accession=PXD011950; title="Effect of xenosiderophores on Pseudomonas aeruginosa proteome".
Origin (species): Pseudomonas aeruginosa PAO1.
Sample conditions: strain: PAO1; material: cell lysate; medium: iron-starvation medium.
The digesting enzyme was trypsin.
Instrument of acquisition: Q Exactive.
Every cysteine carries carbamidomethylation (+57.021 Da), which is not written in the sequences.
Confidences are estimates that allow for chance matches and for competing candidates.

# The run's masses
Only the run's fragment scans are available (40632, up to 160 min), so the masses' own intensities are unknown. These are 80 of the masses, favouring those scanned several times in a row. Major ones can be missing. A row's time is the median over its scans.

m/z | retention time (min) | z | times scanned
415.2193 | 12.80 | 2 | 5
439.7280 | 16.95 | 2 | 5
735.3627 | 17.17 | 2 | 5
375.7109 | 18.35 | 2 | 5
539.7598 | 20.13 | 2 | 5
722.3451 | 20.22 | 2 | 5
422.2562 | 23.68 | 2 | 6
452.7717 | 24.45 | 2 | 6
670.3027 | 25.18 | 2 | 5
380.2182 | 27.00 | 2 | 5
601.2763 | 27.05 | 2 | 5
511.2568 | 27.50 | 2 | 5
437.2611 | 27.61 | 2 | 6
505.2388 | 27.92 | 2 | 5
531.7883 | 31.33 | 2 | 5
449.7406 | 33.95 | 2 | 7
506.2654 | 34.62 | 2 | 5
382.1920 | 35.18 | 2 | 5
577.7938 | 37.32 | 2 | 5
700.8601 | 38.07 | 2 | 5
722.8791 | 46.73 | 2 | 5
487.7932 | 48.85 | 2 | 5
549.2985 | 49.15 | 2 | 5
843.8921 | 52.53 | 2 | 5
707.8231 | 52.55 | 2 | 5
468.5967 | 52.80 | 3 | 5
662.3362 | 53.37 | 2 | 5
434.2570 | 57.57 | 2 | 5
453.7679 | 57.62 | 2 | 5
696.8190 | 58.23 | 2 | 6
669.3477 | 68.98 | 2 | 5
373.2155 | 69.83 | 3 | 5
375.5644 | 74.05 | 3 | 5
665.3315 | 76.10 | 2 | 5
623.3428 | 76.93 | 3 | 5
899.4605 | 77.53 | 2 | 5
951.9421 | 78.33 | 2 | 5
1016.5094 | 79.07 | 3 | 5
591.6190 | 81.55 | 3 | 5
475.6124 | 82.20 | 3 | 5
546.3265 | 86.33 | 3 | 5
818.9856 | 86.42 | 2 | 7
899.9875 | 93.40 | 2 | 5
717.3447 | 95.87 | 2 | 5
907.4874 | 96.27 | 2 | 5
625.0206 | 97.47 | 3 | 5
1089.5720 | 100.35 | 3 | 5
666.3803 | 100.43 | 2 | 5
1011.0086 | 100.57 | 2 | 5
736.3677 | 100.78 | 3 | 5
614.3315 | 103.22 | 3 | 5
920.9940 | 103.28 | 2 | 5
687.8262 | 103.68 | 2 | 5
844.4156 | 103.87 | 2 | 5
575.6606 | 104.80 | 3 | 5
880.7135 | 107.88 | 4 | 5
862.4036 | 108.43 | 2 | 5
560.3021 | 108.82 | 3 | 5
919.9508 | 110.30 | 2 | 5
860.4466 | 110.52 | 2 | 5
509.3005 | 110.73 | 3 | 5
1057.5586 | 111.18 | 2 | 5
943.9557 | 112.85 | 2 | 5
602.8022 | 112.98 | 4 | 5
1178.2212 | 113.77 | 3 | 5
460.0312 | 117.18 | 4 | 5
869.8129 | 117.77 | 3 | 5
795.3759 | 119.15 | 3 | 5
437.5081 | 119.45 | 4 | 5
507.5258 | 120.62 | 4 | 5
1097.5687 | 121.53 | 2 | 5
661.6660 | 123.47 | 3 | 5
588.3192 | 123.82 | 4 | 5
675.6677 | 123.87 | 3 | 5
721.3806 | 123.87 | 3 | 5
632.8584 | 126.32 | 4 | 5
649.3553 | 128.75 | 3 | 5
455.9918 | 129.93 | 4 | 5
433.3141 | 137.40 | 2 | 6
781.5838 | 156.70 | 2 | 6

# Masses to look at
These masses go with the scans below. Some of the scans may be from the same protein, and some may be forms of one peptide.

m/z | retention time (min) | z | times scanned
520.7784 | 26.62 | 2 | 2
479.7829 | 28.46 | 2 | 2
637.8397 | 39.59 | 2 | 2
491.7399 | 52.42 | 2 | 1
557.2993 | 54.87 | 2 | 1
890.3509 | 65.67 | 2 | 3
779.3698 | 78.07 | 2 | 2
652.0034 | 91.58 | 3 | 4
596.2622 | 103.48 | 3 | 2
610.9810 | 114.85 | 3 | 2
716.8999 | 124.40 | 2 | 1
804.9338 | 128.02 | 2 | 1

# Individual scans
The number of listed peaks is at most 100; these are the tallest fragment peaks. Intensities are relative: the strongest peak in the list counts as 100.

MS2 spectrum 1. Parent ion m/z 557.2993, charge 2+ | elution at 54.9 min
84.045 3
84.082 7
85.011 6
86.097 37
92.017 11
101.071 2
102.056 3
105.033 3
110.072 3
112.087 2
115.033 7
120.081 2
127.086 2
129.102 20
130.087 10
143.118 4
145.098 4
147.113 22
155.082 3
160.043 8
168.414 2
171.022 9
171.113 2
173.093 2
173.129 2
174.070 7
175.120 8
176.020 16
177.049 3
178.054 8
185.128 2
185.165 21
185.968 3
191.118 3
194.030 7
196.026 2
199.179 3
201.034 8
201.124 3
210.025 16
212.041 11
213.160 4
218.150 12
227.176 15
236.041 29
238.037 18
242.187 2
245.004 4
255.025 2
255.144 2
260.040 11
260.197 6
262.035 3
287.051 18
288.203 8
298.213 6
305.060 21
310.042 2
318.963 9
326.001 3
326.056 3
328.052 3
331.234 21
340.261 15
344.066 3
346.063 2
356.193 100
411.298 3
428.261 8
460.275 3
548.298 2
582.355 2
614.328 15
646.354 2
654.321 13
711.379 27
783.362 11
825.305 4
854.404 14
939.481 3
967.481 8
Sequences that fit:
1) RDVPEGEALK (prob. 0.90)
Source protein: Biphenyl dioxygenase system ferredoxin component (bphA3, A0A6F8PB52)
Annotated peaks:
imm. E-H2O	84.045
imm. K-NH3	84.082
imm. L/I	86.097
imm. E	102.056
imm. R-NH3	112.087
y(1)-H2O	129.102
y(1)-NH3	130.087
y(1)	147.113
y(2)-H2O	242.187
y(2)	260.197
y(3)	331.234
y(4)	460.275
precursor-H2O^2+	548.298
b(6)	654.321
b(7)	783.362
b(8)	854.404
y(9)-H2O	939.481
b(9)	967.481

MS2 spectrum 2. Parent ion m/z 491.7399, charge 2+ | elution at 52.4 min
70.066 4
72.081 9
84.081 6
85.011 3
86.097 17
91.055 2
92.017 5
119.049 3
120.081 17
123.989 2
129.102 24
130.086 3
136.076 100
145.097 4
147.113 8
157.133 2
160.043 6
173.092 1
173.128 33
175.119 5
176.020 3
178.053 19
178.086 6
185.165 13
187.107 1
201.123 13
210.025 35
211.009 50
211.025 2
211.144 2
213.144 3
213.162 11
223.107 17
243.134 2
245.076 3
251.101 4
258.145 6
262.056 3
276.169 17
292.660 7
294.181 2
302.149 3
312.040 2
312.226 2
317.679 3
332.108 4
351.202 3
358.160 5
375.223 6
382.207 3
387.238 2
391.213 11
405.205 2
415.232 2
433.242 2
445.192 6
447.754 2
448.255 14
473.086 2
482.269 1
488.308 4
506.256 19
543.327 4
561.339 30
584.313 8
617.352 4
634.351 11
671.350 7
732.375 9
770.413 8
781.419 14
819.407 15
Sequences that fit:
1) YSDELVEK (prob. 0.99)
Source protein: Glutamate--tRNA ligase (gltX, Q9XCL6)
Annotated peaks:
imm. V	72.081
imm. K-NH3	84.081
imm. L/I	86.097
y(1)-H2O	129.102
y(1)-NH3	130.086
imm. Y	136.076
y(1)	147.113
a(2)	223.107
b(2)	251.101
y(2)-H2O	258.145
int. SDE	332.108
int. DEL	358.160
y(3)	375.223
int. SDEL	445.192
y(4)	488.308
y(5)	617.352
y(6)	732.375
y(7)	819.407

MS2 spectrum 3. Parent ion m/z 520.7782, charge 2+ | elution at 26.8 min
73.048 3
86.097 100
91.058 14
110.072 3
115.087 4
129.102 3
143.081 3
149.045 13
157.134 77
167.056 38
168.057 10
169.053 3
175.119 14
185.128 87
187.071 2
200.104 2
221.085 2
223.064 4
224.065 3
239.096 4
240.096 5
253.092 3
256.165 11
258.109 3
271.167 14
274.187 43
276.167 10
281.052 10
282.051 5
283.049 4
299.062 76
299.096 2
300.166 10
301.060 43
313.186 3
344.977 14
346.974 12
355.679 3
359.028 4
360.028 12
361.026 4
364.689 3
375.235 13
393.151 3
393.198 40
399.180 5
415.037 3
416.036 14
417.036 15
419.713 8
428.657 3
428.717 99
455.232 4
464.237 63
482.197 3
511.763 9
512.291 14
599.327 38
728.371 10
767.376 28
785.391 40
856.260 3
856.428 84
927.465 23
Sequences that fit:
1) LAAGESHVTR (prob. 0.50)
2) IAAGESHVTR (prob. 0.50)
Source protein: Glutamate--tRNA ligase (gltX, Q9XCL6)
Annotated peaks under the best match:
imm. L/I	86.097
imm. H	110.072
int. AA-CO	115.087
int. AA	143.081
a(2)	157.134
y(1)	175.119
b(2)	185.128
int. GE	187.071
int. AAG	200.104
int. AGE-H2O	240.096
b(3)	256.165
int. AGE	258.109
y(2)	276.167
y(5)^2+	300.166
b(4)	313.186
y(6)-H2O^2+	355.679
y(6)^2+	364.689
y(3)	375.235
y(7)^2+	393.198
y(8)-H2O^2+	419.713
y(8)^2+	428.717
y(9)-H2O^2+	455.232
y(9)^2+	464.237
y(4)	512.291
y(5)	599.327
y(6)	728.371
y(7)-H2O	767.376
y(7)	785.391
y(8)	856.428
y(9)	927.465

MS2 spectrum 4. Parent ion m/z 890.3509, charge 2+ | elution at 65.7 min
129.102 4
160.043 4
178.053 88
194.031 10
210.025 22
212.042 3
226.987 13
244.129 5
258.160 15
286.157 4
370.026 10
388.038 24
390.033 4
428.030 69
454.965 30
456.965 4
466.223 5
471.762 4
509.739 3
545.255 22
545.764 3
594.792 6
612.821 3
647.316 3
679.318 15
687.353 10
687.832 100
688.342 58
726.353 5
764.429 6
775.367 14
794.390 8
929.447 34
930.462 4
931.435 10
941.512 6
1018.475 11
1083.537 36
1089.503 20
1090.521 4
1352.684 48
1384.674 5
Sequences that fit: unassigned

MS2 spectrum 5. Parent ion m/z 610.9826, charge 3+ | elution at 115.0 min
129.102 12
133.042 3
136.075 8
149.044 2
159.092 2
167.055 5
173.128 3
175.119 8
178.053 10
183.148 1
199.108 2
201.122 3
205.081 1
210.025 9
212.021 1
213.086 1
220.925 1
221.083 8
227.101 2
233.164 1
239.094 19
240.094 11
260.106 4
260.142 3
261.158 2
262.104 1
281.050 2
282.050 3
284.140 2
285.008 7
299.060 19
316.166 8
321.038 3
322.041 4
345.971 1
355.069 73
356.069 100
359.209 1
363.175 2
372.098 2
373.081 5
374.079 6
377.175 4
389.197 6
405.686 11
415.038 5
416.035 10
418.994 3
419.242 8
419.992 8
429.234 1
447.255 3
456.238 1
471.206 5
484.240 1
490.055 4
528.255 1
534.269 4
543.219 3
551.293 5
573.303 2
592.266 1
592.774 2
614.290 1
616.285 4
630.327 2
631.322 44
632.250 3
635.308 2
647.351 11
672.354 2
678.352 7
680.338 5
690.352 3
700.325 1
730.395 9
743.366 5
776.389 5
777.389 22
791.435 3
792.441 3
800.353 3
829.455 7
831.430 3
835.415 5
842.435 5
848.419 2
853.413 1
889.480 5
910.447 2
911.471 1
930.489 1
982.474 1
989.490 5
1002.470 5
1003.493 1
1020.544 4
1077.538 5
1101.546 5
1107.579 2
Sequences that fit:
1) MKVPTEGVCVVPDMLR (prob. 0.99)
Source protein: Glutamate--tRNA ligase (gltX, Q9XCL6)
Annotated peaks:
imm. C(cam)	133.042
y(1)	175.119
b(2)	260.142
y(5)^2+	316.166
b(3)	359.209
y(3)	419.242
int. PTEGV	484.240
y(4)	534.269
y(10)^2+	573.303
y(5)-NH3	614.290
y(5)	631.322
y(6)	730.395
b(7)	743.366
y(14)-H2O^2+	777.389
y(7)	829.455
b(8)	842.435
y(8)	989.490
b(9)	1002.470
b(10)	1101.546

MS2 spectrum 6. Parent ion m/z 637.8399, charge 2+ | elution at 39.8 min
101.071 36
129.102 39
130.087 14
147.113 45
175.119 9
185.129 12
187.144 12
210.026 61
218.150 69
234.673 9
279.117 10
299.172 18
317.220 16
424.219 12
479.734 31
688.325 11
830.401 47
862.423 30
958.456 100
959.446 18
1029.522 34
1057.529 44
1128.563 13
Sequences that fit:
1) TLSRDDAAQVAK (prob. 0.90)
Source protein: Acetylglutamate kinase (argB, Q9HTN2)
Annotated peaks:
imm. Q	101.071
y(1)-H2O	129.102
y(1)-NH3	130.087
y(1)	147.113
a(2)	187.144
y(2)	218.150
int. AQV	299.172
y(3)	317.220
b(9)^2+	479.734
b(6)	688.325
b(8)	830.401
b(9)	958.456
b(10)	1057.529
b(11)	1128.563

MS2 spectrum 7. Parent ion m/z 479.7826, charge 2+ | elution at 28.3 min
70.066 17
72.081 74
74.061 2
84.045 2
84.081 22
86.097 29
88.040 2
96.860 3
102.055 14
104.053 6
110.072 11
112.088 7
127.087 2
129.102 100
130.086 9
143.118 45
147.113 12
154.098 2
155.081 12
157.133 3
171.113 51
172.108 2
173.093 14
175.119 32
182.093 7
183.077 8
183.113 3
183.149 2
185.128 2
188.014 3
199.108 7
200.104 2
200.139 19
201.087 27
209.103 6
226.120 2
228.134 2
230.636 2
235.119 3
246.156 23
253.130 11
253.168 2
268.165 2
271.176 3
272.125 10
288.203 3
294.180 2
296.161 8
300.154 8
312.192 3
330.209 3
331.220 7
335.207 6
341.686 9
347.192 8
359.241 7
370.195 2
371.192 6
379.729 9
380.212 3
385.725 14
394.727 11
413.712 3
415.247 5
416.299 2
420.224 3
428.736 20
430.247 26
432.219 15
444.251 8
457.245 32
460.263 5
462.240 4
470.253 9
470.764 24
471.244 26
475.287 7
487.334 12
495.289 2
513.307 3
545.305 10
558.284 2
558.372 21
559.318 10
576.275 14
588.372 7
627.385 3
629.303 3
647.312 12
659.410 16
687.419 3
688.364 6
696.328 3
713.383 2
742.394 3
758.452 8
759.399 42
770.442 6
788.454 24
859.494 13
Sequences that fit:
1) VAEALKAEK (prob. 0.99)
Source protein: Acetylglutamate kinase (argB, Q9HTN2)
Annotated peaks:
imm. V	72.081
imm. E-H2O	84.045
imm. K-NH3	84.081
imm. L/I	86.097
imm. E	102.055
y(1)-H2O	129.102
y(1)-NH3	130.086
a(2)	143.118
y(1)	147.113
b(2)	171.113
int. AEA	272.125
b(3)	300.154
y(6)^2+	330.209
y(3)	347.192
b(4)	371.192
y(7)-H2O^2+	385.725
y(7)^2+	394.727
y(8)^2+	430.247
y(4)	475.287
y(5)	588.372
y(6)	659.410
y(7)-H2O	770.442
y(7)	788.454
y(8)	859.494

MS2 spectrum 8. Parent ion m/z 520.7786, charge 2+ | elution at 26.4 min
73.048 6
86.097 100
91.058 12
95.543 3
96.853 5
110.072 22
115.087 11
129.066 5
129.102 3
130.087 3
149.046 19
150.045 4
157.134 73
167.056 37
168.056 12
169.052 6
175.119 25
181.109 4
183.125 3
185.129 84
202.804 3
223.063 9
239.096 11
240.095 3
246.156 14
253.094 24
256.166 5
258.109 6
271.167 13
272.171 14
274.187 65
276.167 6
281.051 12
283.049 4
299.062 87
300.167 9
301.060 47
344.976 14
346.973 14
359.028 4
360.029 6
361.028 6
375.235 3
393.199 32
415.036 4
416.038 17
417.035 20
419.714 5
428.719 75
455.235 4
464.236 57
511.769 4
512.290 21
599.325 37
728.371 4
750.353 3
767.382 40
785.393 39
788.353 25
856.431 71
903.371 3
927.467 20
Sequences that fit:
1) LAAGESHVTR (prob. 0.50)
2) IAAGESHVTR (prob. 0.50)
Source protein: Glutamate--tRNA ligase (gltX, Q9XCL6)
Annotated peaks under the best match:
imm. L/I	86.097
imm. H	110.072
int. AG	129.066
a(2)	157.134
y(1)	175.119
b(2)	185.129
b(3)	256.166
int. AGE	258.109
y(2)	276.167
y(5)^2+	300.167
y(3)	375.235
y(7)^2+	393.199
y(8)-H2O^2+	419.714
y(8)^2+	428.719
y(9)-H2O^2+	455.235
y(9)^2+	464.236
precursor-H2O^2+	511.769
y(5)	599.325
y(6)	728.371
y(7)-H2O	767.382
y(7)	785.393
y(8)	856.431
y(9)	927.467

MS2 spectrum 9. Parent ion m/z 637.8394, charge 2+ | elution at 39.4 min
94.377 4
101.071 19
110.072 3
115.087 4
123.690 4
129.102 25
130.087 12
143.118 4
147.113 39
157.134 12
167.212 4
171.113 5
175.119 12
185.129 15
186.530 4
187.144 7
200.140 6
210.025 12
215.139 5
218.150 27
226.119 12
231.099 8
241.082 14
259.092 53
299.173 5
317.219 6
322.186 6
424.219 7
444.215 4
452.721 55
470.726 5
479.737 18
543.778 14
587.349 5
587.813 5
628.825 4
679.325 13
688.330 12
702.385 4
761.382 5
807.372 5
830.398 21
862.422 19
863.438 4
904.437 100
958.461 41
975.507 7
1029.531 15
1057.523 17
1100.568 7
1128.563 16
Same precursor as scan 6 and at about the same time. Shared peaks include scan 6's b(8), b(9), b(9)^2+, b(10), b(11), y(1), y(2) and y(3).
Sequences that fit:
1) TLSRDDAAQVAK (prob. 0.99)
Source protein: Acetylglutamate kinase (argB, Q9HTN2)
Annotated peaks:
imm. Q	101.071
y(1)-H2O	129.102
y(1)-NH3	130.087
y(1)	147.113
a(2)	187.144
y(2)-H2O	200.140
b(2)	215.139
y(2)	218.150
int. AQV	299.173
y(3)	317.219
b(9)-H2O^2+	470.726
b(9)^2+	479.737
y(6)	587.349
precursor-H2O^2+	628.825
b(6)	688.330
y(7)	702.385
b(8)	830.398
b(9)	958.461
a(10)	1029.531
b(10)	1057.523
a(11)	1100.568
b(11)	1128.563

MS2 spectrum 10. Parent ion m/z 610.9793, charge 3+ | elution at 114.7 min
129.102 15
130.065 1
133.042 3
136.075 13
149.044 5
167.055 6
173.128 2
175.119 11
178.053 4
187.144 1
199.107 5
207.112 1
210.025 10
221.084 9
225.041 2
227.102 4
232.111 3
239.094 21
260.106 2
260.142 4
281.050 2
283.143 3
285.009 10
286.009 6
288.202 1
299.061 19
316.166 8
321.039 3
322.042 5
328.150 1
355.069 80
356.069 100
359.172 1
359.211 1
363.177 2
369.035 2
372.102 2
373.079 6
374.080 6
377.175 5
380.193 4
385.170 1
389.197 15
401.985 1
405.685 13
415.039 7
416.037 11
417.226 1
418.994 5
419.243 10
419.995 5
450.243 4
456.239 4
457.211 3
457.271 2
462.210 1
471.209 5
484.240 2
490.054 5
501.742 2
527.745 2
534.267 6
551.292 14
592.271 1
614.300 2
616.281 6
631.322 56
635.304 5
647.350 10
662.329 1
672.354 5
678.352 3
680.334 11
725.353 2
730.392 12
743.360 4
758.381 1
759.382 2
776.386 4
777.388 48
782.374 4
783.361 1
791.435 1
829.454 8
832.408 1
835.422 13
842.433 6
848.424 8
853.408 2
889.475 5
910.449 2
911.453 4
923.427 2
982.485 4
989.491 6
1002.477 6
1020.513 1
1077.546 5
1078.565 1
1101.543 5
The same precursor as scan 5 and at about the same time. Shared peaks include scan 5's y(1), y(3), y(4), y(5), y(5)^2+, y(6), y(7) and y(8).
Sequences that fit:
1) MKVPTEGVCVVPDMLR (prob. 0.99)
Source protein: Glutamate--tRNA ligase (gltX, Q9XCL6)
Annotated peaks:
imm. C(cam)	133.042
y(1)	175.119
b(2)	260.142
y(2)	288.202
y(5)^2+	316.166
int. PTE	328.150
int. VCV	359.172
b(3)	359.211
int. PTEG	385.170
y(3)	419.243
int. PDML	457.211
int. PTEGV	484.240
b(9)^2+	501.742
y(4)	534.267
y(5)-NH3	614.300
y(5)	631.322
y(6)	730.392
y(14)-H2O^2+	777.388
y(7)	829.454
b(8)	842.433
y(8)	989.491
b(9)	1002.477
b(10)	1101.543
Apparently also in the isolation window: SIKVEDYFAPETFQR/3 at m/z 610.64, with y(3) 450.243, y(4) 551.292, b(6) 672.354, y(5) 680.334, b(7) 835.422, y(7) 848.424, b(8) 982.485

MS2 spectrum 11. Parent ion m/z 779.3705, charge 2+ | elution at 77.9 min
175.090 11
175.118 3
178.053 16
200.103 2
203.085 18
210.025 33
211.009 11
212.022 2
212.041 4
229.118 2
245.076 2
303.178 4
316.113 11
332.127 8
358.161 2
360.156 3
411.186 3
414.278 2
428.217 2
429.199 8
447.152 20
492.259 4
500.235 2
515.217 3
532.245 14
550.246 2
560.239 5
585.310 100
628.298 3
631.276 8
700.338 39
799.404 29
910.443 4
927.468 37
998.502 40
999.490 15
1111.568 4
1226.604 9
Sequences that fit:
1) MAEDLAQVDPANAGR (prob. 0.99)
Source protein: High-affinity zinc uptake system protein ZnuA (PA5498, Q9HT75)
Annotated peaks:
a(2)	175.090
y(1)	175.118
int. AQ	200.103
b(2)	203.085
int. DL	229.118
int. ED	245.076
y(3)	303.178
int. AED	316.113
b(3)	332.127
int. EDL	358.161
int. DLAQ	428.217
int. AEDL	429.199
b(4)	447.152
a(5)	532.245
b(5)	560.239
y(6)	585.310
b(6)	631.276
y(7)	700.338
y(8)	799.404
y(9)-NH3	910.443
y(9)	927.468
y(10)	998.502
y(12)	1226.604

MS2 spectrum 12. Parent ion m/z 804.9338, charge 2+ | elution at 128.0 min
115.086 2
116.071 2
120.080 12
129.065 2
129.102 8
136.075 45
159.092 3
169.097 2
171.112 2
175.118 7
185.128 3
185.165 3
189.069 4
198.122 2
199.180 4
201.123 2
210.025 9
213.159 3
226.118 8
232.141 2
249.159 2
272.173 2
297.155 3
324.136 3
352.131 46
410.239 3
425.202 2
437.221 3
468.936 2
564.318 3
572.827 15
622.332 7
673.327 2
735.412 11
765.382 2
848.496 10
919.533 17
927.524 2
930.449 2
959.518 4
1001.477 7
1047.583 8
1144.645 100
Sequences that fit:
1) MGYLPQALLNYLGR (prob. 0.99)
Source protein: Glutamate--tRNA ligase (gltX, Q9XCL6)
Annotated peaks:
imm. Y	136.075
int. LG	171.112
y(1)	175.118
int. AL	185.128
b(2)	189.069
int. PQ-CO	198.122
int. PQ	226.118
y(2)	232.141
int. PQA	297.155
a(3)	324.136
b(3)	352.131
int. LPQA	410.239
y(10)-NH3^2+	564.318
y(10)^2+	572.827
y(5)	622.332
y(6)	735.412
y(7)	848.496
y(8)	919.533
y(9)	1047.583
y(10)	1144.645

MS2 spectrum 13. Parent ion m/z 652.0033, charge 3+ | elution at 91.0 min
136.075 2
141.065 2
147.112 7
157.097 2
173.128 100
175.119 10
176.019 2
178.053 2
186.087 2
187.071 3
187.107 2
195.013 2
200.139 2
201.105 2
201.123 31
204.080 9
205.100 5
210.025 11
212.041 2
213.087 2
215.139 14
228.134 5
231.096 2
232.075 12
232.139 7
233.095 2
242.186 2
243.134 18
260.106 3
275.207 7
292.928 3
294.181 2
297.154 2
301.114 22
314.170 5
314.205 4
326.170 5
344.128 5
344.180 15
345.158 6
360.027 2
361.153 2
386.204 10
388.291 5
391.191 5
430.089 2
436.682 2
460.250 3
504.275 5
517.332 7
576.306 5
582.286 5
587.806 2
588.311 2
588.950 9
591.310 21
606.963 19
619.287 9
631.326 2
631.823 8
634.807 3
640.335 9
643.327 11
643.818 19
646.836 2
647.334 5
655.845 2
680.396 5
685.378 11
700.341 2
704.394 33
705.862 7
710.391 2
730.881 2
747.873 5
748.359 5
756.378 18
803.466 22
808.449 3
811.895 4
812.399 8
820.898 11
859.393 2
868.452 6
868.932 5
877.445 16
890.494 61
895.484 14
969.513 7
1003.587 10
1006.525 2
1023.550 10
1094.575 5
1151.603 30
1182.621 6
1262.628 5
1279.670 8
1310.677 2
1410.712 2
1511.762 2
Sequences that fit:
1) CALEAVQGGVTSAHIIDGR (prob. 0.90)
Source protein: Acetylglutamate kinase (argB, Q9HTN2)
Annotated peaks:
y(1)	175.119
a(2)	204.080
b(2)	232.075
y(2)	232.139
b(3)	345.158
y(4)	460.250
y(13)-H2O^2+	646.836
y(13)-NH3^2+	647.334
y(13)^2+	655.845
y(6)	710.391
b(15)^2+	747.873
y(8)	868.452
y(9)	969.513
y(12)	1182.621
y(13)	1310.677
Apparently also in the isolation window: ADNLSVISLSER/2 at m/z 652.35, with b(2) 187.071, b(3) 301.114, y(3) 391.191, y(4) 504.275, y(5) 591.310, y(6) 704.394, y(8) 890.494

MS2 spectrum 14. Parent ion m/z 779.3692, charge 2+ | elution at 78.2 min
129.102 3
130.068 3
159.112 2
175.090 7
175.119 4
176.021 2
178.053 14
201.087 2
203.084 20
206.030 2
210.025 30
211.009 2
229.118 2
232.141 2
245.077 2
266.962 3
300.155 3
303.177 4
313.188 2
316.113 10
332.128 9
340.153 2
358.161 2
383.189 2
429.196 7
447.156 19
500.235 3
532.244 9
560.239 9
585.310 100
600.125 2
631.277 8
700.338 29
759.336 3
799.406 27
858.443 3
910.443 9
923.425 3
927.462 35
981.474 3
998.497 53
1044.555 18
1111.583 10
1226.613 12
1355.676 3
Same precursor as scan 11 and at about the same time. Shared peaks include that scan's y(1), y(3), y(6), y(7), y(8), y(9), y(10) and y(12).
Sequences that fit:
1) MAEDLAQVDPANAGR (prob. 0.99)
Source protein: High-affinity zinc uptake system protein ZnuA (PA5498, Q9HT75)
Annotated peaks:
a(2)	175.090
y(1)	175.119
int. AE	201.087
b(2)	203.084
int. DL	229.118
y(2)	232.141
int. ED	245.077
int. DLA	300.155
y(3)	303.177
int. LAQ	313.188
int. AED	316.113
b(3)	332.128
int. EDL-H2O	340.153
int. EDL	358.161
int. AEDL	429.196
b(4)	447.156
a(5)	532.244
b(5)	560.239
y(6)	585.310
b(6)	631.277
y(7)	700.338
b(7)	759.336
y(8)	799.406
y(9)-NH3	910.443
y(9)	927.462
y(10)-NH3	981.474
y(10)	998.497
y(11)	1111.583
y(12)	1226.613

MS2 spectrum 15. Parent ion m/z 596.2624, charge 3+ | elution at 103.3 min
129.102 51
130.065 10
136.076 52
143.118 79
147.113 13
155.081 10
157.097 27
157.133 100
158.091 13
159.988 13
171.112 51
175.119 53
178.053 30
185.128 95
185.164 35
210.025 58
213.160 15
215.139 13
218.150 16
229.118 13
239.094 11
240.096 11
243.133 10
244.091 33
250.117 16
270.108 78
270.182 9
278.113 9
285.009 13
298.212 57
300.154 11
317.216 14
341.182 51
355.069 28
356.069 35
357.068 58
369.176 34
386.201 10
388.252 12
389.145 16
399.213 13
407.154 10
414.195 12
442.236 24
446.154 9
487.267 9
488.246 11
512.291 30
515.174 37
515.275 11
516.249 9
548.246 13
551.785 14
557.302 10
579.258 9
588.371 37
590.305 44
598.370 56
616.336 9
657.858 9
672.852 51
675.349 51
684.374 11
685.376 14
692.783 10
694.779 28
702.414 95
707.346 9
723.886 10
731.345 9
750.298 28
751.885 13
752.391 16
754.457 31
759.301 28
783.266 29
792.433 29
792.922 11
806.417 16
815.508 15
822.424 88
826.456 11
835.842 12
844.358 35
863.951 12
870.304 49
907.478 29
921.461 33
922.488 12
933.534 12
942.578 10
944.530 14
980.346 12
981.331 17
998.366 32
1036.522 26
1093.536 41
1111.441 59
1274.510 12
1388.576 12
Sequences that fit:
1) VGLENYLQSHMHEDD (prob. 0.99)
Source protein: Bacterioferritin BfrB (bfrB, Q9HY79)
Annotated peaks:
a(2)	129.102
imm. Y	136.076
b(2)	157.097
b(3)	270.182
y(4)	515.174
y(11)^2+	694.779
y(12)-H2O^2+	750.298
y(12)^2+	759.301
y(6)	783.266
y(14)-NH3^2+	835.842
y(14)^2+	844.358
y(7)	870.304
y(8)-H2O	980.346
y(8)-NH3	981.331
y(8)	998.366
y(9)	1111.441
y(10)	1274.510
y(11)	1388.576
Apparently also in the isolation window: AILVESNDELNSLAVAK/3 at m/z 595.99, with y(1) 147.113, b(2) 185.128, y(2) 218.150, b(3) 298.212, y(3) 317.216, y(4) 388.252, y(6) 588.371, y(7) 702.414

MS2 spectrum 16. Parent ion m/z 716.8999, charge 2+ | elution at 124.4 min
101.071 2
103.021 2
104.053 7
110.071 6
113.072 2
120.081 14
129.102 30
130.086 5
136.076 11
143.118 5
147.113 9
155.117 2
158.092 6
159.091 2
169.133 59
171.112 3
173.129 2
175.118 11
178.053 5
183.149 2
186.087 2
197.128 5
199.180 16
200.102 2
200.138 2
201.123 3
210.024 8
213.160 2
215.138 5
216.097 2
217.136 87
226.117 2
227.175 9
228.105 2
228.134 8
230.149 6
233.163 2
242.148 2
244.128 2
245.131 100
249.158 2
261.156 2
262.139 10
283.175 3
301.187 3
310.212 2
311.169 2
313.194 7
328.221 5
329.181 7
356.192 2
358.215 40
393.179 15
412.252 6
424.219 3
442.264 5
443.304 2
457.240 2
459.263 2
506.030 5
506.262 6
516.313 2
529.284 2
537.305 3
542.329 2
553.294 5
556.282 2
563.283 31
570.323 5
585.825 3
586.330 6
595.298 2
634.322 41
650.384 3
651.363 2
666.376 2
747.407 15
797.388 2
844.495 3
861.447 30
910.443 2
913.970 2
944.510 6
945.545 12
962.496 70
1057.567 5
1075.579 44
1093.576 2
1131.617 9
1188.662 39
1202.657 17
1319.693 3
Sequences that fit:
1) LMLLTNIAGLMDK (prob. 0.99)
Source protein: Acetylglutamate kinase (argB, Q9HTN2)
Annotated peaks:
imm. M	104.053
y(1)-H2O	129.102
y(1)-NH3	130.086
int. GL-CO	143.118
y(1)	147.113
int. GL	171.112
int. LT-H2O	197.128
int. LL-CO	199.180
int. NI-CO	200.138
int. LT	215.138
int. TN	216.097
a(2)	217.136
int. LL	227.175
int. NI	228.134
int. IAG	242.148
y(2)-H2O	244.128
b(2)	245.131
y(2)	262.139
int. LLT-H2O	310.212
int. LTN-H2O	311.169
int. LLT	328.221
int. LTN	329.181
int. NIAG	356.192
b(3)	358.215
y(3)	393.179
int. LLTN	442.264
int. MLLT	459.263
y(4)	506.262
y(10)-H2O^2+	529.284
y(5)	563.283
y(11)-H2O^2+	585.825
y(6)	634.322
y(7)	747.407
y(8)	861.447
y(9)	962.496
y(10)-H2O	1057.567
y(10)	1075.579
y(11)	1188.662
y(12)	1319.693

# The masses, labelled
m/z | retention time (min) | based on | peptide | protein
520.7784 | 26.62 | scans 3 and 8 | LAAGESHVTR (I or L uncertain) | gltX
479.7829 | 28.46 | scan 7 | VAEALKAEK | argB
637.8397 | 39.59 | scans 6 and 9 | TLSRDDAAQVAK | argB
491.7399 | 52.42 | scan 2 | YSDELVEK | gltX
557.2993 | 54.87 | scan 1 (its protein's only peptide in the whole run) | RDVPEGEALK | bphA3 (rests on one peptide)
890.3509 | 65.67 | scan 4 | not assigned | -
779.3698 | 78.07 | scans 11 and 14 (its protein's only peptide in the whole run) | MAEDLAQVDPANAGR | High-affinity zinc uptake system protein ZnuA (Q9HT75) (rests on one peptide)
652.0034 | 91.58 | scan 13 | CALEAVQGGVTSAHIIDGR | argB
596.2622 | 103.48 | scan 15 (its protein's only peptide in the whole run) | VGLENYLQSHMHEDD | bfrB (rests on one peptide)
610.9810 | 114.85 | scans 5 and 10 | MKVPTEGVCVVPDMLR | gltX
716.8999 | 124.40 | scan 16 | LMLLTNIAGLMDK | argB
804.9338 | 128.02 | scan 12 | MGYLPQALLNYLGR | gltX

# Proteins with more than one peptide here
- Scans 2, 3, 5, 8, 10 and 12: 4 peptides of Glutamate--tRNA ligase (gltX, Q9XCL6). These scans cover residues 94-101, 146-171 and 267-280 of its 494 residues.
- Scans 6, 7, 9, 13 and 16: 4 peptides of Acetylglutamate kinase (argB, Q9HTN2). These scans cover residues 2-13, 205-226 and 258-276 of its 301 residues.